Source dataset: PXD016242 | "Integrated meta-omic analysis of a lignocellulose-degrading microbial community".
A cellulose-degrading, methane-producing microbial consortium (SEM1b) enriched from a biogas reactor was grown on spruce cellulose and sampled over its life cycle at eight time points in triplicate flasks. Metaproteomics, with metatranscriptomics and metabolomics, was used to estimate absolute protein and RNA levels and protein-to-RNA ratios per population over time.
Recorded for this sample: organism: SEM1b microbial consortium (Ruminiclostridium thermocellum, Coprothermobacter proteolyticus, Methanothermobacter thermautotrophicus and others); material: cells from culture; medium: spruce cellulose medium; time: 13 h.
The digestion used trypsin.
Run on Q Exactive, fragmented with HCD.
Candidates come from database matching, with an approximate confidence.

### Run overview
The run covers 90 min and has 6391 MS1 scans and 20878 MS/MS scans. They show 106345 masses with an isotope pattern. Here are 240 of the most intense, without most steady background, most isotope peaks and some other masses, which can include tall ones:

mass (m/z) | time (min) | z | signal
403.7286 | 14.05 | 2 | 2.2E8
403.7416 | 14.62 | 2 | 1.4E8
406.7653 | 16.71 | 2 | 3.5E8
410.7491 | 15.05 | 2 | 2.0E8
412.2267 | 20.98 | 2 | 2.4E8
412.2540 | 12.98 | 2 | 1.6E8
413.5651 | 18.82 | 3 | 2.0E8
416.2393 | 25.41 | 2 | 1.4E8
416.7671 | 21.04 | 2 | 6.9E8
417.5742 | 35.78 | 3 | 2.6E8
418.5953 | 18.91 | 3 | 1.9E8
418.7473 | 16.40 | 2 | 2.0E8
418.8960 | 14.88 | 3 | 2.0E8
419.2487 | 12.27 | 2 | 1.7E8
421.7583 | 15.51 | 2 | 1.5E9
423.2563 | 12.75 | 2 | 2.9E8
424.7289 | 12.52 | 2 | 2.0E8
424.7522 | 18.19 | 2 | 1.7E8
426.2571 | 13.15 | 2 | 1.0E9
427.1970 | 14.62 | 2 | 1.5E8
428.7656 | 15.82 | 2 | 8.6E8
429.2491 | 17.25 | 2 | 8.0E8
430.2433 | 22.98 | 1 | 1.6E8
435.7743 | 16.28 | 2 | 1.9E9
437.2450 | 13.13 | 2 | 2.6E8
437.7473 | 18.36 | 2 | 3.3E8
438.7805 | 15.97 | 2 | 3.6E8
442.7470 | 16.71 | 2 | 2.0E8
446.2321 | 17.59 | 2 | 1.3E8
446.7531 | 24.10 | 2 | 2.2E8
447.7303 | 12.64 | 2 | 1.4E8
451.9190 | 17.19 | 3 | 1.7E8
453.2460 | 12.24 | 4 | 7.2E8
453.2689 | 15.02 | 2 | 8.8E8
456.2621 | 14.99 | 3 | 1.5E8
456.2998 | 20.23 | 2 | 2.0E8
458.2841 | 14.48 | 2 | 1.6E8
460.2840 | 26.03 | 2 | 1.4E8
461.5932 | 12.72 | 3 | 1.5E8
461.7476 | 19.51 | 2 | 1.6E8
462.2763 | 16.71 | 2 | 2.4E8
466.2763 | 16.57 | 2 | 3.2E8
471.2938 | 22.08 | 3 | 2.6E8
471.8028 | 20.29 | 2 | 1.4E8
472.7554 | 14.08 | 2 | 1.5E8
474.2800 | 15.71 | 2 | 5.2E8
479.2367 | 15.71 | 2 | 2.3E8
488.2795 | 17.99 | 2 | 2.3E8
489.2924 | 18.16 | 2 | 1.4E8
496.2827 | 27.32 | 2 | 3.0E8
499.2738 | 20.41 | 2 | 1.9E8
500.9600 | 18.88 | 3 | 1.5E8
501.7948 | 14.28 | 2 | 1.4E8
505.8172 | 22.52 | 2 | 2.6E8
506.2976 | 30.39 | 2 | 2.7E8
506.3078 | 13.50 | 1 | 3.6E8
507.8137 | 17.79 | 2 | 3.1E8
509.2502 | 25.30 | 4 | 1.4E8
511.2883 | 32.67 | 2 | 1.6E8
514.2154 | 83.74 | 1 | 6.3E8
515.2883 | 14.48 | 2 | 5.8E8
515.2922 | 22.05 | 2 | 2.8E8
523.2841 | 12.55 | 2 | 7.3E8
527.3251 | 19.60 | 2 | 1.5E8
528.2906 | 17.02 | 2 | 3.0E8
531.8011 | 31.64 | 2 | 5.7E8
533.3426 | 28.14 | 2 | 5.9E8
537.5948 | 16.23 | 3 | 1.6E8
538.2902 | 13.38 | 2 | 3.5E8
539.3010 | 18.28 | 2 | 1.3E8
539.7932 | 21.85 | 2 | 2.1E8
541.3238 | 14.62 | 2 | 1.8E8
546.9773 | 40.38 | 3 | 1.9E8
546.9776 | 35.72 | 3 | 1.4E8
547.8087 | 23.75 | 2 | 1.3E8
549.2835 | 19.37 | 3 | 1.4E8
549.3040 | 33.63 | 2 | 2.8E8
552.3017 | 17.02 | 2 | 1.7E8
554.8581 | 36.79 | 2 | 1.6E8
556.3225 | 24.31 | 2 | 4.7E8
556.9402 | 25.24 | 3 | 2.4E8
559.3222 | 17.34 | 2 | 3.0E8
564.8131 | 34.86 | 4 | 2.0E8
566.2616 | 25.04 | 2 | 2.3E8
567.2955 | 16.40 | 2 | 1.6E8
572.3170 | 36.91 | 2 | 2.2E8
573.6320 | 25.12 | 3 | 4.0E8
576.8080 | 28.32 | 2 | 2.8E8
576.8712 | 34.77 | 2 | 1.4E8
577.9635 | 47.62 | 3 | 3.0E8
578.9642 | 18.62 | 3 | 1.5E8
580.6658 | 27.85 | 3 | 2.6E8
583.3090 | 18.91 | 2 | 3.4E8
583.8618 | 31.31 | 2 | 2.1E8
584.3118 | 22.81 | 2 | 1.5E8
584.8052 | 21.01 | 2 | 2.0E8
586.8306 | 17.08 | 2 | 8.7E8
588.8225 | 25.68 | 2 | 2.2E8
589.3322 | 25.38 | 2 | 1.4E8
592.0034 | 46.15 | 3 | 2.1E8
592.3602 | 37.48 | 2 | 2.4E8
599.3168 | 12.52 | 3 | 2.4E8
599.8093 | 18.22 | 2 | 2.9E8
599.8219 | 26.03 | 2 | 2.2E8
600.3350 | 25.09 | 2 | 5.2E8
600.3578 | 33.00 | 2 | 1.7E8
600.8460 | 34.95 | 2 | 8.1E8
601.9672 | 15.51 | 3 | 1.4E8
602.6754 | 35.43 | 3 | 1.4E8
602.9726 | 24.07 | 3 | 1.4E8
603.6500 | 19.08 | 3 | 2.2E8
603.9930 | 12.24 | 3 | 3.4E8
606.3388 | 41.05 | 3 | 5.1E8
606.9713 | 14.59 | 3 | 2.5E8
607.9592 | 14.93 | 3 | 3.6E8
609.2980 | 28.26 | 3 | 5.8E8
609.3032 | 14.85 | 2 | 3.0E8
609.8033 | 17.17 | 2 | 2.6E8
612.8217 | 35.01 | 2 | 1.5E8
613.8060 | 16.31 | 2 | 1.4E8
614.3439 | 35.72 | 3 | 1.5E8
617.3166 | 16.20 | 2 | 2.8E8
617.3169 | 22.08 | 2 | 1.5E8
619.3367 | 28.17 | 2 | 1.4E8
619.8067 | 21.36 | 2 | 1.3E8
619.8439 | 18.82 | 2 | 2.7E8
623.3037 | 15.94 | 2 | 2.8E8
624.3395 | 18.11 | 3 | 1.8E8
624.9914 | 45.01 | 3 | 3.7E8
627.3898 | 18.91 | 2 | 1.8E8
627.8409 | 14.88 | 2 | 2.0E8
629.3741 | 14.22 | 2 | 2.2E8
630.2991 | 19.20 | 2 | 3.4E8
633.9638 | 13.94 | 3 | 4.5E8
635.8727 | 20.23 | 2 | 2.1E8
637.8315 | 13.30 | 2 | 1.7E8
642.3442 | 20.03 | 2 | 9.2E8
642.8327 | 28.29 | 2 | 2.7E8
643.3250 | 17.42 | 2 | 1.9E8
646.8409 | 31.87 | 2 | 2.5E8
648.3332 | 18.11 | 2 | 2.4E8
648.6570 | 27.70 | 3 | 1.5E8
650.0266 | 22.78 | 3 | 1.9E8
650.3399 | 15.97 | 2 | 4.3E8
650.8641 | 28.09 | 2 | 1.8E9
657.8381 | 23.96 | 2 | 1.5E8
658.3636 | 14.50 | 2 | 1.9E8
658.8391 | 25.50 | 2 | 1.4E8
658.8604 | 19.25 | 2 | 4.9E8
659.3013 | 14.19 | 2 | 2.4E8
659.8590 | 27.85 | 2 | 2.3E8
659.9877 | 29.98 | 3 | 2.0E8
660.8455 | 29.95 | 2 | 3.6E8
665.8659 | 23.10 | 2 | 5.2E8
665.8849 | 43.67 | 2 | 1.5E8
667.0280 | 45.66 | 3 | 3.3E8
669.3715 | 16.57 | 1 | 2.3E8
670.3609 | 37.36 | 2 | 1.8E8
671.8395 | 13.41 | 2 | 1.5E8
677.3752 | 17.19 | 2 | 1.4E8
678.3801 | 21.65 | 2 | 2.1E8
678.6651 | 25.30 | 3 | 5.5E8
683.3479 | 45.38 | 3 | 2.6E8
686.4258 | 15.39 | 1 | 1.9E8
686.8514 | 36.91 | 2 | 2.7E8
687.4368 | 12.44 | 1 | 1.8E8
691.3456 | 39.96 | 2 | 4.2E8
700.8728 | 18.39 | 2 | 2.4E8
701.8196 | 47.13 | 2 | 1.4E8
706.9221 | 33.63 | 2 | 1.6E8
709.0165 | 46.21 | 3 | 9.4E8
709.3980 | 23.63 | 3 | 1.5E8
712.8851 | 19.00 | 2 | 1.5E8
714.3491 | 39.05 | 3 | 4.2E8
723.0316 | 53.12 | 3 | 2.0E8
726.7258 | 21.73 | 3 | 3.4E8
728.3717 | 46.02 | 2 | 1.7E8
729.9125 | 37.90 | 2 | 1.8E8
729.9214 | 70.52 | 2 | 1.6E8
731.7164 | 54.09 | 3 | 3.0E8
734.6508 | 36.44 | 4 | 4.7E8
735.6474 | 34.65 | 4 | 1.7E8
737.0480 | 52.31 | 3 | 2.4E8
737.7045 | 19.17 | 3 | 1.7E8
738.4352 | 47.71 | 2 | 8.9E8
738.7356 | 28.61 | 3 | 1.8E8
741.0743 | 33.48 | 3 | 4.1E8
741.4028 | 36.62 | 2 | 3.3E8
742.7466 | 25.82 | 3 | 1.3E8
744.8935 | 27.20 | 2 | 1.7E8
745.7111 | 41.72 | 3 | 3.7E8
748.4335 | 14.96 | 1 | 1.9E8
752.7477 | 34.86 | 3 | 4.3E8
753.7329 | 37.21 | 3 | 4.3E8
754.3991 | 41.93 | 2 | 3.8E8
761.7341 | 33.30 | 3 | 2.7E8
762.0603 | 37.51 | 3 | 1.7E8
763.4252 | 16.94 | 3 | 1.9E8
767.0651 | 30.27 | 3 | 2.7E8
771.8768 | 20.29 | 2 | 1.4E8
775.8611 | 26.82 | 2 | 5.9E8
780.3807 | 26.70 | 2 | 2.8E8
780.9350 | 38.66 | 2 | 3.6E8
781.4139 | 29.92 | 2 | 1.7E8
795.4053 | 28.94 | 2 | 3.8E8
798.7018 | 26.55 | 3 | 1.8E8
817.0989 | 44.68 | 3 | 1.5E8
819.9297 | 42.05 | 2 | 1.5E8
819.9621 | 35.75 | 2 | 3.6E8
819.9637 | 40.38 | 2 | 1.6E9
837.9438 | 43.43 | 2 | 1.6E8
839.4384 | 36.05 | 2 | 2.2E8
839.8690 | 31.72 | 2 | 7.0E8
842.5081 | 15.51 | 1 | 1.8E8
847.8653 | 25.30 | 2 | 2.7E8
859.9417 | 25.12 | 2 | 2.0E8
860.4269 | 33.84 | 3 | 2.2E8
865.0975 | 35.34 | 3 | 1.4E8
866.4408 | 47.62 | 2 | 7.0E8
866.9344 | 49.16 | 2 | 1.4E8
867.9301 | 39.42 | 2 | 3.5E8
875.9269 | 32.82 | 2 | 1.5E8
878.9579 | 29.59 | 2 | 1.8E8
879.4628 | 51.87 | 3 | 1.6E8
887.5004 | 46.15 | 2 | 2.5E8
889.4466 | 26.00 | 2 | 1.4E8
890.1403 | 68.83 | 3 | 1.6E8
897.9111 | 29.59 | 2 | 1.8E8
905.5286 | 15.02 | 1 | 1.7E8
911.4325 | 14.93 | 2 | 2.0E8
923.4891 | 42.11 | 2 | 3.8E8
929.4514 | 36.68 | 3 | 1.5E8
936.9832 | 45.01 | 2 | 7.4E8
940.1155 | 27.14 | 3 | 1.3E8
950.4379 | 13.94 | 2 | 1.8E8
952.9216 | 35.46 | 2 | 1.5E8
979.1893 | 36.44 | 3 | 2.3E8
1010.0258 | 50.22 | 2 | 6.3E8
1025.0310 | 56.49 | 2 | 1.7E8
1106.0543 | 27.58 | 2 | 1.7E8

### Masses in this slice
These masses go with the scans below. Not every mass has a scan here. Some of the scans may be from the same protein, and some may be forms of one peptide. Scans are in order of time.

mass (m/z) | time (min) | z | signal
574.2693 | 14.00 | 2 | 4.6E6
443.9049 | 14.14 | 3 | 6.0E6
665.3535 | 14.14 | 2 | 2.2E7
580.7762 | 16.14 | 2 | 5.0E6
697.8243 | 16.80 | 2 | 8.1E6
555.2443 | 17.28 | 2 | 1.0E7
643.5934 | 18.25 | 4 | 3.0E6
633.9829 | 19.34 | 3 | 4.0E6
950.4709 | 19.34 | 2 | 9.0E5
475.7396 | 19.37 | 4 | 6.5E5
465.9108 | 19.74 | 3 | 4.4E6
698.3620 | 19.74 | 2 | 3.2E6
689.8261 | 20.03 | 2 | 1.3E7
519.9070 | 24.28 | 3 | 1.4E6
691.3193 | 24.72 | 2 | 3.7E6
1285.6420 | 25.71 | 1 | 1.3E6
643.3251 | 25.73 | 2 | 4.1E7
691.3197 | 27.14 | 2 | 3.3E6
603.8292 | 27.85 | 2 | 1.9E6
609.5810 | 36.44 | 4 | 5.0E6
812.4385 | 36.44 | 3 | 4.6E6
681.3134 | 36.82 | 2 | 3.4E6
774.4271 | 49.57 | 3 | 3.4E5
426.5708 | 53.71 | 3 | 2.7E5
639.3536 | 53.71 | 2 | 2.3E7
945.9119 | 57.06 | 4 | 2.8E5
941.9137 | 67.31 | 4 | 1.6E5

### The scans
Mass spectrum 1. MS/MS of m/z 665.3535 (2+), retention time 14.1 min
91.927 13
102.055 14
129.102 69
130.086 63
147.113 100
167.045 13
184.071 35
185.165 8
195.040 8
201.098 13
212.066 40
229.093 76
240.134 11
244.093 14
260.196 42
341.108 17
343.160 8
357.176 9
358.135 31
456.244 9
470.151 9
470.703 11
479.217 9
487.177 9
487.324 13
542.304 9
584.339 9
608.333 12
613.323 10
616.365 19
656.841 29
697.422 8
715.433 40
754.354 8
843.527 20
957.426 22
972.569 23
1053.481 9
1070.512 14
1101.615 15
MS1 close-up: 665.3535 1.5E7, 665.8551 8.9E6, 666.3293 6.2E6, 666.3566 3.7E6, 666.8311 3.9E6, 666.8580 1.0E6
Explained peaks:
147.113,y_1
260.196,y_2
487.324,y_4
616.365,y_5
715.433,y_6
843.527,y_7
972.569,y_8
1101.615,y_9
608.333,y_10(2+)
229.093,b_2
358.135,b_3
487.177,b_4
957.426,b_8
479.217,b_8(2+)
1070.512,b_9
129.102,y_1-H2O
130.086,y_1-NH3
697.422,y_6-H2O
542.304,y_9-H2O(2+)
212.066,b_2-NH3
341.108,b_3-NH3
470.151,b_4-NH3
470.703,b_8-NH3(2+)
1053.481,b_9-NH3
201.098,a_2
656.841,prec-NH3(2+)
244.093,int NE
343.160,int VEN
357.176,int ENL
456.244,int VENL
102.055,imm. E
Candidates: {"NNEEKVENLIK": "99%"}
Source protein: Aldehyde-alcohol dehydrogenase (Cthe_0423, A3DCI2, Acetivibrio thermocellus)

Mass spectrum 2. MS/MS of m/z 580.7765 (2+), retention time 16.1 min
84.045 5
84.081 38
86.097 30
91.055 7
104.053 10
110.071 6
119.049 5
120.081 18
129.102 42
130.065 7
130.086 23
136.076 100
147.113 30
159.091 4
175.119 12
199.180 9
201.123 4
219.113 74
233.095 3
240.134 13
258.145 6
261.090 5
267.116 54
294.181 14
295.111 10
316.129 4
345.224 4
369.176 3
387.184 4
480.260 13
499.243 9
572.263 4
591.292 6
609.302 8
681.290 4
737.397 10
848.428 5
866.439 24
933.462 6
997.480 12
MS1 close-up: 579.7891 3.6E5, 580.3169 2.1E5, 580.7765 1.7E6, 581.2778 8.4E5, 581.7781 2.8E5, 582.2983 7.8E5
Explained peaks:
147.113,y_1
294.181,y_2
480.260,y_3
609.302,y_4
737.397,y_5
866.439,y_6
997.480,y_7
499.243,y_7(2+)
295.111,b_2
681.290,b_5
129.102,y_1-H2O
130.086,y_1-NH3
591.292,y_4-H2O
848.428,y_6-H2O
267.116,a_2
572.263,prec-NH3(2+)
233.095,int ME-CO
240.134,int EK-H2O
258.145,int EK
261.090,int ME
316.129,int EW
369.176,int EKE-H2O
387.184,int EKE
84.045,imm. E-H2O
84.081,imm. K-NH3
104.053,imm. M
120.081,imm. F
136.076,imm. Y
159.091,imm. W
Candidates: {"YMEKEWFK": "99%"}
Source protein: DUF1911 domain-containing protein (Cthe_2826, A3DJ96, Acetivibrio thermocellus)

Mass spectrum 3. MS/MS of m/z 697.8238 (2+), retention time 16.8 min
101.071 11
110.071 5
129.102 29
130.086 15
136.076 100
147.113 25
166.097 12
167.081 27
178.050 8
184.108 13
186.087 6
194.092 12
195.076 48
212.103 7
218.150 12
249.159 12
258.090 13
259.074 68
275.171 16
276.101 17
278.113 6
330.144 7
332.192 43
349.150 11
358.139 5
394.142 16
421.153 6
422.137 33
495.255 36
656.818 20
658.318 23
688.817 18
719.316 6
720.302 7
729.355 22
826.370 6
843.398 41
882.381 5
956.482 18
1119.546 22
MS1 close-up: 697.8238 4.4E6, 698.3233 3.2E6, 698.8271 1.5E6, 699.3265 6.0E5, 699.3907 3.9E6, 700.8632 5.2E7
Explained peaks:
147.113,y_1
218.150,y_2
275.171,y_3
332.192,y_4
495.255,y_5
658.318,y_6
729.355,y_7
843.398,y_8
956.482,y_9
1119.546,y_10
276.101,b_2
129.102,y_1-H2O
130.086,y_1-NH3
826.370,y_8-NH3
212.103,b_2-CH4SO
258.090,b_2-H2O
259.074,b_2-NH3
421.153,b_3-H2O
422.137,b_3-NH3
719.316,b_6-H2O
720.302,b_6-NH3
882.381,b_7-H2O
101.071,a_1
688.817,prec-H2O(2+)
186.087,int NA
278.113,int YGG
349.150,int NAY
136.076,imm. Y
Candidates: {"QM[+15.9949]YLNAYYGGAK": "99%"}
Source protein: Aldehyde-alcohol dehydrogenase (Cthe_0423, A3DCI2, Acetivibrio thermocellus)

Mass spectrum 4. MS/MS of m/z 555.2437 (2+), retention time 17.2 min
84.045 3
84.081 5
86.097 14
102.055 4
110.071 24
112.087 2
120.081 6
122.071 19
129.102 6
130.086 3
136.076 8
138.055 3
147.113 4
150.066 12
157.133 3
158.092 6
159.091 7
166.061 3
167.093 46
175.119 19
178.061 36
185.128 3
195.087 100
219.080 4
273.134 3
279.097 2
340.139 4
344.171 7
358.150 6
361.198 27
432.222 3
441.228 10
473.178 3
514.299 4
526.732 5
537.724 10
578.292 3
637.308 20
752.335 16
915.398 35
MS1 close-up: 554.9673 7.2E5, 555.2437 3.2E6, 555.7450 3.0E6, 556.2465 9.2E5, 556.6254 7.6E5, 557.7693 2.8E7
Explained peaks:
175.119,y_1
361.198,y_2
637.308,y_4
752.335,y_5
915.398,y_6
526.732,y_7(2+)
195.087,b_2
358.150,b_3
473.178,b_4
158.092,y_1-NH3
344.171,y_2-NH3
340.139,b_3-H2O
167.093,a_2
279.097,int YD
84.045,imm. E-H2O
102.055,imm. E
110.071,imm. H
112.087,imm. R-NH3
120.081,imm. F
136.076,imm. Y
159.091,imm. W
Candidates: {"GHYDFEWR": "99%"}
Source protein: DUF1911 domain-containing protein (Cthe_2826, A3DJ96, Acetivibrio thermocellus)

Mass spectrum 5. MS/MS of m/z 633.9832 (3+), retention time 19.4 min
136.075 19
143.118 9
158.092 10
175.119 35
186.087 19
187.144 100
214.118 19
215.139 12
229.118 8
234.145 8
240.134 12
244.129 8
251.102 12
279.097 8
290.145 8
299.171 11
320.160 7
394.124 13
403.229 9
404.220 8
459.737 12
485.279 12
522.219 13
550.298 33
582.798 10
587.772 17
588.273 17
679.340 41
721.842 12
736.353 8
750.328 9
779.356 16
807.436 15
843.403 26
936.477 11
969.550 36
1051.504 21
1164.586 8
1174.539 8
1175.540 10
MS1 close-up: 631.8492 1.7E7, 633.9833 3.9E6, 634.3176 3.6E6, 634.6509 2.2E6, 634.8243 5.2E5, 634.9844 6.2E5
Explained peaks:
175.119,y_1
290.145,y_2
403.229,y_3
550.298,y_4
679.340,y_5
807.436,y_6
404.220,y_6(2+)
936.477,y_7
1051.504,y_8
1164.586,y_9
582.798,y_9(2+)
721.842,y_11(2+)
779.356,y_12(2+)
843.403,y_13(2+)
215.139,b_2
736.353,b_6
158.092,y_1-NH3
459.737,y_7-H2O(2+)
187.144,a_2
229.118,int DI
244.129,int KD
251.102,int DY-CO
279.097,int DY
394.124,int DYD
522.219,int KDYD
136.075,imm. Y
Candidates: {"TIKDYDIDEKEFLDR": "99%"}
Source protein: Aldehyde-alcohol dehydrogenase (Cthe_0423, A3DCI2, Acetivibrio thermocellus)

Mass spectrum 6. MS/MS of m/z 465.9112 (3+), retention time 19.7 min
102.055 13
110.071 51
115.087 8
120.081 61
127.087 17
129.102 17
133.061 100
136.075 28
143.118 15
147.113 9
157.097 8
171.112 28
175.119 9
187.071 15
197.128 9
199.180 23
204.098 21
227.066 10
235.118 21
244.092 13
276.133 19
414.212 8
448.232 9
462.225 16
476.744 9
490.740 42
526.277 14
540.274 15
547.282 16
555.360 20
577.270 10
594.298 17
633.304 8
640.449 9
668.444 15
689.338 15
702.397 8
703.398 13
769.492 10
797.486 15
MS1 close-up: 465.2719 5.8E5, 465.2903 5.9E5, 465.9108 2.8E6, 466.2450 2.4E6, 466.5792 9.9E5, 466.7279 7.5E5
Explained peaks:
133.061,y_1
204.098,y_2
594.298,y_6
171.112,b_2
689.338,b_6
547.282,b_10(2+)
187.071,y_2-NH3
577.270,y_6-NH3
414.212,y_8-NH3(2+)
633.304,y_12-NH3(2+)
143.118,a_2
129.102,int GV-CO
157.097,int GV
235.118,int PH
276.133,int GAF
110.071,imm. H
120.081,imm. F
136.075,imm. Y
Candidates: {"LGAFYHLPHGVAN": "99%"}
Source protein: Aldehyde-alcohol dehydrogenase (Cthe_0423, A3DCI2, Acetivibrio thermocellus)

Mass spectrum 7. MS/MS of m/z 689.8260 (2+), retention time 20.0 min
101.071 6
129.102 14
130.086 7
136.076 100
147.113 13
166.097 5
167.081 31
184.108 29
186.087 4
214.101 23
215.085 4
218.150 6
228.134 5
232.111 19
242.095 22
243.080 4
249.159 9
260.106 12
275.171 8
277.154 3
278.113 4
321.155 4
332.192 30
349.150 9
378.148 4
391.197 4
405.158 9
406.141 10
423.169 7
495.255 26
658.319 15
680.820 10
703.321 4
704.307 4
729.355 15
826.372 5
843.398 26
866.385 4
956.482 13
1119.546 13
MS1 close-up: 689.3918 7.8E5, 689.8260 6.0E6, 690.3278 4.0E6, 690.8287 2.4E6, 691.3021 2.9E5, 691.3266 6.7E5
Relative to scan 3, this peptide measures about 16.00 Da lighter. Recurring here: that scan's y_3, y_4, y_5, y_6, y_7, y_8, y_9 and y_10. Shifted by that mass: that scan's b_2 to 260.106.
Explained peaks:
147.113,y_1
218.150,y_2
275.171,y_3
332.192,y_4
495.255,y_5
658.319,y_6
729.355,y_7
843.398,y_8
956.482,y_9
1119.546,y_10
260.106,b_2
423.169,b_3
129.102,y_1-H2O
130.086,y_1-NH3
826.372,y_8-NH3
242.095,b_2-H2O
243.080,b_2-NH3
405.158,b_3-H2O
406.141,b_3-NH3
703.321,b_6-H2O
704.307,b_6-NH3
866.385,b_7-H2O
101.071,a_1
232.111,a_2
680.820,prec-H2O(2+)
186.087,int NA
228.134,int LN
249.159,int YL-CO
277.154,int YL
278.113,int YGG
349.150,int NAY
391.197,int YLN
136.076,imm. Y
Candidates: {"QMYLNAYYGGAK": "99%"}
Source protein: Aldehyde-alcohol dehydrogenase (Cthe_0423, A3DCI2, Acetivibrio thermocellus)

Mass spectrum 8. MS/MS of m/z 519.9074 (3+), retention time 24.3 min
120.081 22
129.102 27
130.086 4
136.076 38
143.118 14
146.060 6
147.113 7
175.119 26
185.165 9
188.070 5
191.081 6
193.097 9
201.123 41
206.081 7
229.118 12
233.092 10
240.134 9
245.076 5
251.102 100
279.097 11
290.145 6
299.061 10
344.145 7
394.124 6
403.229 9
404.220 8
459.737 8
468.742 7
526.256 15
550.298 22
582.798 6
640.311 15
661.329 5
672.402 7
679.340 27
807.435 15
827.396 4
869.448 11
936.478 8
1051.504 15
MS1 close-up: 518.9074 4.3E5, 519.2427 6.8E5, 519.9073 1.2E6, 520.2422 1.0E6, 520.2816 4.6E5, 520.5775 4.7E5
Against scan 5, this peptide measures about 342.23 Da lighter. The peaks in common include that scan's y_3, y_4, y_5, y_6, y_6(2+), y_7, y_8 and y_9(2+). Moved by the same mass: that scan's b_6 to 394.124 (b_3 here).
Explained peaks:
175.119,y_1
290.145,y_2
403.229,y_3
550.298,y_4
679.340,y_5
807.435,y_6
404.220,y_6(2+)
936.478,y_7
468.742,y_7(2+)
1051.504,y_8
526.256,y_8(2+)
582.798,y_9(2+)
640.311,y_10(2+)
279.097,b_2
394.124,b_3
661.329,y_5-H2O
459.737,y_7-H2O(2+)
251.102,a_2
201.123,int DI-CO
229.118,int DI
245.076,int DE
344.145,int DID
120.081,imm. F
136.076,imm. Y
Candidates: {"DYDIDEKEFLDR": "99%"}
Source protein: Aldehyde-alcohol dehydrogenase (Cthe_0423, A3DCI2, Acetivibrio thermocellus)

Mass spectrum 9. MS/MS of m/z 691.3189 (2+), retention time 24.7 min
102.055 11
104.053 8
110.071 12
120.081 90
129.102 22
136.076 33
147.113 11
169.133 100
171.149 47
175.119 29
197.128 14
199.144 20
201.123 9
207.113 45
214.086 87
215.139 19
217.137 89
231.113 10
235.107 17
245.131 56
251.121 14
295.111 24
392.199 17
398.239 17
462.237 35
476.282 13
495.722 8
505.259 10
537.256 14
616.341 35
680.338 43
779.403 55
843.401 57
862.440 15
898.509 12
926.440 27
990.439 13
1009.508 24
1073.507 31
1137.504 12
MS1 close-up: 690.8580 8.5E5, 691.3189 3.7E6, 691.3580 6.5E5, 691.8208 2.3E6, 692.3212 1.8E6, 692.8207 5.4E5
Explained peaks:
175.119,y_1
476.282,y_4
680.338,y_6
843.401,y_7
990.439,y_8
495.722,y_8(2+)
1137.504,y_9
245.131,b_2
392.199,b_3
616.341,y_6-CH4SO
779.403,y_7-CH4SO
926.440,y_8-CH4SO
1073.507,y_9-CH4SO
217.137,a_2
104.053,imm. M
120.081,imm. F
136.076,imm. Y
Candidates: {"LMFM[+15.9949]YGM[+15.9949]STLR": "99%"}
Source protein: DUF1911 domain-containing protein (Cthe_2826, A3DJ96, Acetivibrio thermocellus)

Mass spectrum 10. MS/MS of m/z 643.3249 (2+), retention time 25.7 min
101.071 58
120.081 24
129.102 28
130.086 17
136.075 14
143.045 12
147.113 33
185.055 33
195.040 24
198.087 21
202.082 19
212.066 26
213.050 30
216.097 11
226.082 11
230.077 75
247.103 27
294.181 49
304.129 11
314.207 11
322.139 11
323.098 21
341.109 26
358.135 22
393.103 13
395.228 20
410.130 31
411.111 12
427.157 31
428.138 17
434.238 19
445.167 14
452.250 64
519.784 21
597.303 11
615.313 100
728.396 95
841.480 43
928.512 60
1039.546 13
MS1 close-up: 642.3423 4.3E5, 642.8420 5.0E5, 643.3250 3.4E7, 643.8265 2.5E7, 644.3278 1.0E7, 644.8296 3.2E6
Explained peaks:
147.113,y_1
294.181,y_2
395.228,y_3
452.250,y_4
615.313,y_5
728.396,y_6
841.480,y_7
928.512,y_8
230.077,b_2
358.135,b_3
445.167,b_4
129.102,y_1-H2O
130.086,y_1-NH3
434.238,y_4-H2O
597.303,y_5-H2O
1039.546,y_9-NH3
519.784,y_9-H2O(2+)
212.066,b_2-H2O
213.050,b_2-NH3
341.109,b_3-NH3
427.157,b_4-H2O
428.138,b_4-NH3
202.082,a_2
198.087,int QS-H2O
216.097,int QS
304.129,int YGT-H2O
314.207,int SII
322.139,int YGT
101.071,imm. Q
120.081,imm. F
136.075,imm. Y
Candidates: {"DNQSIIYGTFK": "99%"}
Source protein: DUF1911 domain-containing protein (Cthe_2826, A3DJ96, Acetivibrio thermocellus)

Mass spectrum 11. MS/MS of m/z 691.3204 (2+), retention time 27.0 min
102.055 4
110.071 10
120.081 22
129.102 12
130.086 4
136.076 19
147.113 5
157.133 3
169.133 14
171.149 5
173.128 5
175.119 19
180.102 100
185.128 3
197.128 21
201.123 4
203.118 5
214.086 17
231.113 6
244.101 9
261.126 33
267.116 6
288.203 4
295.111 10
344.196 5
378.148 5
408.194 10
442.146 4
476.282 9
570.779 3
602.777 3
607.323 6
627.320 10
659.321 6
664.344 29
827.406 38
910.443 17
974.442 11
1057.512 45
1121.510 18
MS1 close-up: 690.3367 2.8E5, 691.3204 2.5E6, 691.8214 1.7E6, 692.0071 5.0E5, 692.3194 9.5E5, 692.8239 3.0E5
Explained peaks:
175.119,y_1
288.203,y_2
476.282,y_4
607.323,y_5
664.344,y_6
827.406,y_7
974.442,y_8
1121.510,y_9
261.126,b_2
408.194,b_3
910.443,y_8-CH4SO
1057.512,y_9-CH4SO
197.128,b_2-CH4SO
344.196,b_3-CH4SO
659.321,prec-CH4SO(2+)
442.146,int M[+15.9949]FM[+15.9949]
120.081,imm. F
136.076,imm. Y
Candidates: {"LM[+15.9949]FM[+15.9949]YGMSTLR": "99%"}
Source protein: DUF1911 domain-containing protein (Cthe_2826, A3DJ96, Acetivibrio thermocellus)

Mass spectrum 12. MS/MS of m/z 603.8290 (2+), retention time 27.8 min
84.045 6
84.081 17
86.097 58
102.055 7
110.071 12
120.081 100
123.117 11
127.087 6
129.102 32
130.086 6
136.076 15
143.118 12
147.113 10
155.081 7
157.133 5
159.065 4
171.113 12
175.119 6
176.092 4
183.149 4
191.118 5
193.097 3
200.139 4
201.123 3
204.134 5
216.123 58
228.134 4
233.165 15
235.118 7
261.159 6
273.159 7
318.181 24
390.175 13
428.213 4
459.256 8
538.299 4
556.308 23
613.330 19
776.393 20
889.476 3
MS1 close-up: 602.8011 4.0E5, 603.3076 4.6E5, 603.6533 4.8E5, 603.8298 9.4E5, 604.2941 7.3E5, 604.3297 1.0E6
Explained peaks:
147.113,y_1
204.134,y_2
459.256,y_5
556.308,y_6
613.330,y_7
776.393,y_8
889.476,y_9
171.113,b_2
318.181,b_3
129.102,y_1-H2O
130.086,y_1-NH3
538.299,y_6-H2O
143.118,a_2
127.087,int GP-CO
155.081,int GP
233.165,int LF-CO
261.159,int LF
84.081,imm. K-NH3
86.097,imm. L/I
120.081,imm. F
136.076,imm. Y
Candidates: {"GLFIYGPPGTGK": "99%"}
Source protein: ATP-binding protein (HA285_03995, A0A7J4MVS1, Methanothermobacter thermautotrophicus)

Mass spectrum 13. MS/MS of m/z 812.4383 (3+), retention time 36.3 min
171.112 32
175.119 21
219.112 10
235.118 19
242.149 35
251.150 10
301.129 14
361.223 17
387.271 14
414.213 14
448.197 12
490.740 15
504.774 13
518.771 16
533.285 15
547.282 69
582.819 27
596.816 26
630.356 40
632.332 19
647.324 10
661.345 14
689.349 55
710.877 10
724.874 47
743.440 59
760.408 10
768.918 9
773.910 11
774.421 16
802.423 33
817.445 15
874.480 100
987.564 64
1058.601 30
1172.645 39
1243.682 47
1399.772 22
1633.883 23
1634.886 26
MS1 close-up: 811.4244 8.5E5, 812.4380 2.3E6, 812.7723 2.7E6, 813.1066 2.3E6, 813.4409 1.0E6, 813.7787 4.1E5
Relative to scan 6, the neutral mass is about 1039.58 Da heavier. Recurring here: scan 6's b_2 and b_10(2+). Moved by the same mass: scan 6's y_1 to 1172.645 (y_10 here), y_2 to 1243.682 (y_11 here), y_6 to 1633.883 (y_15 here).
Explained peaks:
175.119,y_1
387.271,y_3
630.356,y_5
743.440,y_6
874.480,y_7
987.564,y_8
1058.601,y_9
1172.645,y_10
1243.682,y_11
1399.772,y_13
768.918,y_14(2+)
1633.883,y_15
817.445,y_15(2+)
171.112,b_2
242.149,b_3
802.423,b_7
518.771,b_9(2+)
547.282,b_10(2+)
596.816,b_11(2+)
632.332,b_12(2+)
724.874,b_14(2+)
760.408,y_14-NH3(2+)
219.112,int AF
235.118,int PH
251.150,int HL
301.129,int YH
414.213,int YHL
448.197,int FYH
1634.886,y_15 isotope
Candidates: {"LGAFYHLPHGVANALMINEVIR": "99%"}
Source protein: Aldehyde-alcohol dehydrogenase (Cthe_0423, A3DCI2, Acetivibrio thermocellus)

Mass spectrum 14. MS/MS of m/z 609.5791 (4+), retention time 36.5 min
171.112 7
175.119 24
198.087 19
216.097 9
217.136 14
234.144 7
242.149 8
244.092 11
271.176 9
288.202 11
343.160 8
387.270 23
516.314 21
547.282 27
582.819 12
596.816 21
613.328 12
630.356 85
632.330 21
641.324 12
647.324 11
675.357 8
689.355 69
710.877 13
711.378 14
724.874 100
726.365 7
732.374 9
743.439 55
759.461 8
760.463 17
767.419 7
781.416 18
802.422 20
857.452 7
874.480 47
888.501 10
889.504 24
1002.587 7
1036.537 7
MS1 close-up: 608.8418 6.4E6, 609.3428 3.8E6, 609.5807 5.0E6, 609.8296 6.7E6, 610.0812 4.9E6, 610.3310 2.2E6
The same neutral mass as scan 13, in a different charge state and at about the same time. Shared peaks include scan 13's b_11(2+), b_12(2+), b_14(2+), y_1, y_3, y_5, y_6 and y_7.
Explained peaks:
175.119,y_1
288.202,y_2
387.270,y_3
516.314,y_4
630.356,y_5
743.439,y_6
874.480,y_7
171.112,b_2
242.149,b_3
802.422,b_7
1036.537,b_9
547.282,b_10(2+)
596.816,b_11(2+)
632.330,b_12(2+)
689.355,b_13(2+)
724.874,b_14(2+)
781.416,b_15(2+)
271.176,y_2-NH3
613.328,y_5-NH3
857.452,y_7-NH3
216.097,int NE-CO
244.092,int NE
343.160,int NEV
Candidates: {"LGAFYHLPHGVANALMINEVIR": "99%"}
Source protein: Aldehyde-alcohol dehydrogenase (Cthe_0423, A3DCI2, Acetivibrio thermocellus)

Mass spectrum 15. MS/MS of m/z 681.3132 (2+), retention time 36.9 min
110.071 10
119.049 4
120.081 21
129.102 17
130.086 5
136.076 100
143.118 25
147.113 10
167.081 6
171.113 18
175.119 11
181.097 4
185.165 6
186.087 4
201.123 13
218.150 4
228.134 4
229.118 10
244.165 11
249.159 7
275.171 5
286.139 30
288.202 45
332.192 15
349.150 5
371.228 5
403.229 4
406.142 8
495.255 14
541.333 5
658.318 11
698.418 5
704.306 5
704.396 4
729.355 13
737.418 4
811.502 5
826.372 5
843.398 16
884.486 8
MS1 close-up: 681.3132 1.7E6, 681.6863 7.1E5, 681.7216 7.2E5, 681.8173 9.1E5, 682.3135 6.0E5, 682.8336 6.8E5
Relative to scan 7, this peptide measures about 17.03 Da lighter. Recurring here: that scan's y_1, y_2, y_3, y_4, y_5, y_6, y_7 and y_8. Shifted by that mass: scan 7's b_3 to 406.142.
Explained peaks:
147.113,y_1
218.150,y_2
275.171,y_3
332.192,y_4
495.255,y_5
658.318,y_6
729.355,y_7
843.398,y_8
406.142,b_3
704.306,b_6
129.102,y_1-H2O
130.086,y_1-NH3
201.123,y_2-NH3
826.372,y_8-NH3
186.087,int NA
228.134,int LN
349.150,int NAY
136.076,imm. Y
Candidates: {"[-17.0265]-QMYLNAYYGGAK": "99%"}
Source protein: Aldehyde-alcohol dehydrogenase (Cthe_0423, A3DCI2, Acetivibrio thermocellus)

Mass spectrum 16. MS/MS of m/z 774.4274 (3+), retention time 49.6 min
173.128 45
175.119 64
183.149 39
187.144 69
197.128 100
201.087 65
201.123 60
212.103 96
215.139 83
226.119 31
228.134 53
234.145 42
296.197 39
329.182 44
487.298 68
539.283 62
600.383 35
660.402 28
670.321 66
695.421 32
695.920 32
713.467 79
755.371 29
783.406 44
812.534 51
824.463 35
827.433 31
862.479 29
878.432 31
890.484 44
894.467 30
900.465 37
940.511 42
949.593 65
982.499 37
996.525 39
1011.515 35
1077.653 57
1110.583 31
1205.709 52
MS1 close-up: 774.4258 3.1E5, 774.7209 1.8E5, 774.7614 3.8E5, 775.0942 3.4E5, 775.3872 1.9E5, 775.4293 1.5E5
Explained peaks:
175.119,y_1
487.298,y_4
600.383,y_5
713.467,y_6
812.534,y_7
949.593,y_8
1077.653,y_9
1205.709,y_10
695.421,y_12(2+)
824.463,y_14(2+)
940.511,y_16(2+)
215.139,b_2
755.371,b_13(2+)
197.128,b_2-H2O
296.197,b_3-H2O
187.144,a_2
173.128,int TV-CO
201.087,int EA
201.123,int TV
228.134,int VQ
329.182,int TVQ
695.920,y_12(2+) isotope
Candidates: {"ITVQTMEEALQQHVLIALQR": "99%"}
Source protein: ATP-binding protein (HA285_03995, A0A7J4MVS1, Methanothermobacter thermautotrophicus)

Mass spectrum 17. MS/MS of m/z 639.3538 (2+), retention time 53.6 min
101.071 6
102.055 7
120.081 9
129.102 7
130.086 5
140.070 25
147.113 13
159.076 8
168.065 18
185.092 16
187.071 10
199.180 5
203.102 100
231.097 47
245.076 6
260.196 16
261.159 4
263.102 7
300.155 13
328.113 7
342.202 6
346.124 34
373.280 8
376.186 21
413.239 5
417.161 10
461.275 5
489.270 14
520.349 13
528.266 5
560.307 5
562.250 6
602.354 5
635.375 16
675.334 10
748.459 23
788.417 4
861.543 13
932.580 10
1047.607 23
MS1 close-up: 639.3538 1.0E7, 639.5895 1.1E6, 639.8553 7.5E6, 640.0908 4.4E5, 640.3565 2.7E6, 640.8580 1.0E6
Explained peaks:
147.113,y_1
260.196,y_2
373.280,y_3
520.349,y_4
635.375,y_5
748.459,y_6
861.543,y_7
932.580,y_8
1047.607,y_9
231.097,b_2
346.124,b_3
417.161,b_4
129.102,y_1-H2O
130.086,y_1-NH3
328.113,b_3-H2O
203.102,a_2
159.076,int DA-CO
187.071,int DA
245.076,int ED
261.159,int FL
263.102,int DF
300.155,int DAL
342.202,int LID
376.186,int IDF
413.239,int DALI
489.270,int LIDF
102.055,imm. E
120.081,imm. F
Candidates: {"TEDALIDFLLK": "99%"}
Source protein: DUF1911 domain-containing protein (Cthe_2826, A3DJ96, Acetivibrio thermocellus)

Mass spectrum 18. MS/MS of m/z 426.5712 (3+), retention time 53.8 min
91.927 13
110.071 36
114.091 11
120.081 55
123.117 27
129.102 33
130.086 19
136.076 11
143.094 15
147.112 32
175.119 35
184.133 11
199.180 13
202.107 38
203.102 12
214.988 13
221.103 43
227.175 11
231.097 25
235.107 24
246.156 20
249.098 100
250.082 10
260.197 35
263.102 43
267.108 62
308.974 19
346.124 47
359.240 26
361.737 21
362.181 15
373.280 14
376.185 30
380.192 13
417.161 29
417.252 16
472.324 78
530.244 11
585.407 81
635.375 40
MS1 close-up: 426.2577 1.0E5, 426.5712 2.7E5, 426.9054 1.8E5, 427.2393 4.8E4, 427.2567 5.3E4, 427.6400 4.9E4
The same neutral mass as scan 17, in a different charge state and at about the same time. The peaks in common include that scan's b_2, b_3, b_4, y_1, y_2, y_3 and y_5.
Explained peaks:
147.112,y_1
260.197,y_2
373.280,y_3
635.375,y_5
231.097,b_2
346.124,b_3
417.161,b_4
530.244,b_5
129.102,y_1-H2O
130.086,y_1-NH3
203.102,a_2
376.185,int IDF
120.081,imm. F
Candidates: {"TEDALIDFLLK": "99%"}
Source protein: DUF1911 domain-containing protein (Cthe_2826, A3DJ96, Acetivibrio thermocellus)

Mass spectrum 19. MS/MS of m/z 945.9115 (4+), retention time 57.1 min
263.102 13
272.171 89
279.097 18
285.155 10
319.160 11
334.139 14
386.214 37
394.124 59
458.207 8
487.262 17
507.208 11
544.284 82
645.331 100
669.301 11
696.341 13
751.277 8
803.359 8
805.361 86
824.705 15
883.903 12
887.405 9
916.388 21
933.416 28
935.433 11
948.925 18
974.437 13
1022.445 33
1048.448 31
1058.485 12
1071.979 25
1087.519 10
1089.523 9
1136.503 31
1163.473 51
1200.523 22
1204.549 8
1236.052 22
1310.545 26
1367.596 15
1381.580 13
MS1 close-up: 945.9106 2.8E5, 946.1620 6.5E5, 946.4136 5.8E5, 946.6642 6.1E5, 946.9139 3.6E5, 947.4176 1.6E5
Explained peaks:
272.171,y_2
386.214,y_3
487.262,y_4
544.284,y_5
645.331,y_6
805.361,y_7
933.416,y_8
1048.448,y_9
1163.473,y_10
1310.545,y_11
1381.580,y_12
279.097,b_2
394.124,b_3
507.208,b_4
751.277,b_6
948.925,b_15(2+)
1022.445,b_16(2+)
1071.979,b_17(2+)
1136.503,b_18(2+)
1200.523,b_19(2+)
1236.052,b_20(2+)
916.388,y_8-NH3
458.207,y_8-H2O(2+)
263.102,int FD
334.139,int AFD
Candidates: {"DYDIDEKEFLDRLDEM[+15.9949]VEQAFDDQC[+57.0215]TGTNPR": "99%"}
Source protein: Aldehyde-alcohol dehydrogenase (Cthe_0423, A3DCI2, Acetivibrio thermocellus)

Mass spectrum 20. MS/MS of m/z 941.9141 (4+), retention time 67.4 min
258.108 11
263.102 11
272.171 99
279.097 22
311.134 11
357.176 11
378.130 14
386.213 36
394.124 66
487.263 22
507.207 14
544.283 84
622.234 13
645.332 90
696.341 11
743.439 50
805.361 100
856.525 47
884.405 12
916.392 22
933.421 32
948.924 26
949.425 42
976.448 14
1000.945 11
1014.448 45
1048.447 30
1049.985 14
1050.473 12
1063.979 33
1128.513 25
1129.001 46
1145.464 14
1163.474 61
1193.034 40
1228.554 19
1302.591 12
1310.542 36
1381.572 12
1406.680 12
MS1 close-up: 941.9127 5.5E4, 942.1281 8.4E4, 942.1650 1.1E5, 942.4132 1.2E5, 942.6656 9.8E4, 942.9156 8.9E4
Compared with scan 19, this peptide measures about 15.99 Da lighter. Shared peaks include that scan's y_5, y_6, y_7, y_8, y_9, y_10, y_11 and y_12. Moved by the same mass, divided by the ion's charge: that scan's b_16(2+) to 1014.448, b_17(2+) to 1063.979.
Explained peaks:
272.171,y_2
386.213,y_3
487.263,y_4
544.283,y_5
645.332,y_6
805.361,y_7
933.421,y_8
1048.447,y_9
1163.474,y_10
1310.542,y_11
1381.572,y_12
279.097,b_2
394.124,b_3
507.207,b_4
622.234,b_5
884.405,b_14(2+)
948.924,b_15(2+)
1014.448,b_16(2+)
1063.979,b_17(2+)
916.392,y_8-NH3
1145.464,y_10-H2O
258.108,int EQ
263.102,int FD
357.176,int VEQ
378.130,int FDD
949.425,b_15(2+) isotope
Candidates: {"DYDIDEKEFLDRLDEMVEQAFDDQC[+57.0215]TGTNPR": "99%"}
Source protein: Aldehyde-alcohol dehydrogenase (Cthe_0423, A3DCI2, Acetivibrio thermocellus)

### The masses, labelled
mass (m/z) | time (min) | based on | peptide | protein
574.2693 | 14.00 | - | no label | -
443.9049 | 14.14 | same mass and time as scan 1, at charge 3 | NNEEKVENLIK | Aldehyde-alcohol dehydrogenase (A3DCI2)
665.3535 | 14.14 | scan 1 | NNEEKVENLIK | Aldehyde-alcohol dehydrogenase (A3DCI2)
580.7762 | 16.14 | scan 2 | YMEKEWFK | DUF1911 domain-containing protein (A3DJ96)
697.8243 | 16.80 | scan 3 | QM[+15.9949]YLNAYYGGAK | Aldehyde-alcohol dehydrogenase (A3DCI2)
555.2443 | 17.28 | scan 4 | GHYDFEWR | DUF1911 domain-containing protein (A3DJ96)
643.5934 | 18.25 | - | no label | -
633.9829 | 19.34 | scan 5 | TIKDYDIDEKEFLDR | Aldehyde-alcohol dehydrogenase (A3DCI2)
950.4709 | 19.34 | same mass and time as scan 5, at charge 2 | TIKDYDIDEKEFLDR | Aldehyde-alcohol dehydrogenase (A3DCI2)
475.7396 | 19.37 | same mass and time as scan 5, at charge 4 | TIKDYDIDEKEFLDR | Aldehyde-alcohol dehydrogenase (A3DCI2)
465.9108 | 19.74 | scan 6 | LGAFYHLPHGVAN | Aldehyde-alcohol dehydrogenase (A3DCI2)
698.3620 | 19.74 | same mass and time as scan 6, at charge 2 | LGAFYHLPHGVAN | Aldehyde-alcohol dehydrogenase (A3DCI2)
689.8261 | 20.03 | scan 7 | QMYLNAYYGGAK | Aldehyde-alcohol dehydrogenase (A3DCI2)
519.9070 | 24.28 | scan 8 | DYDIDEKEFLDR | Aldehyde-alcohol dehydrogenase (A3DCI2)
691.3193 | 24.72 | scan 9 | LMFM[+15.9949]YGM[+15.9949]STLR | DUF1911 domain-containing protein (A3DJ96)
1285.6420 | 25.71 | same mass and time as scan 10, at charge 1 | DNQSIIYGTFK | DUF1911 domain-containing protein (A3DJ96)
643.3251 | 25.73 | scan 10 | DNQSIIYGTFK | DUF1911 domain-containing protein (A3DJ96)
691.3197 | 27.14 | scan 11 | LM[+15.9949]FM[+15.9949]YGMSTLR | DUF1911 domain-containing protein (A3DJ96)
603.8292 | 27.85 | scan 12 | GLFIYGPPGTGK | ATP-binding protein (A0A7J4MVS1)
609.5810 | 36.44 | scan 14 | LGAFYHLPHGVANALMINEVIR | Aldehyde-alcohol dehydrogenase (A3DCI2)
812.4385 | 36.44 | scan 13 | LGAFYHLPHGVANALMINEVIR | Aldehyde-alcohol dehydrogenase (A3DCI2)
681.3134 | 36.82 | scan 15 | [-17.0265]-QMYLNAYYGGAK | Aldehyde-alcohol dehydrogenase (A3DCI2)
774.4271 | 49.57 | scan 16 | ITVQTMEEALQQHVLIALQR | ATP-binding protein (A0A7J4MVS1)
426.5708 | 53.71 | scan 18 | TEDALIDFLLK | DUF1911 domain-containing protein (A3DJ96)
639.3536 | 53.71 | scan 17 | TEDALIDFLLK | DUF1911 domain-containing protein (A3DJ96)
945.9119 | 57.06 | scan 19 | DYDIDEKEFLDRLDEM[+15.9949]VEQAFDDQC[+57.0215]TGTNPR | Aldehyde-alcohol dehydrogenase (A3DCI2)
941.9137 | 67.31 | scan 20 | DYDIDEKEFLDRLDEMVEQAFDDQC[+57.0215]TGTNPR | Aldehyde-alcohol dehydrogenase (A3DCI2)

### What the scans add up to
- Scans 1, 3, 5, 6, 7, 8, 13, 14, 15, 19 and 20: 7 peptides of Aldehyde-alcohol dehydrogenase (Cthe_0423, A3DCI2, Acetivibrio thermocellus). These scans cover residues 736-757, 795-805, 819-852 and 861-872 of its 873 residues.
- Scans 2, 4, 9, 10, 11, 17 and 18: 5 peptides of DUF1911 domain-containing protein (Cthe_2826, A3DJ96, Acetivibrio thermocellus). These scans cover residues 46-67, 132-142 and 187-202 of its 412 residues.
- Scans 12 and 16: 2 peptides of ATP-binding protein (HA285_03995, A0A7J4MVS1, Methanothermobacter thermautotrophicus). These scans cover residues 166-177 and 408-427 of its 442 residues.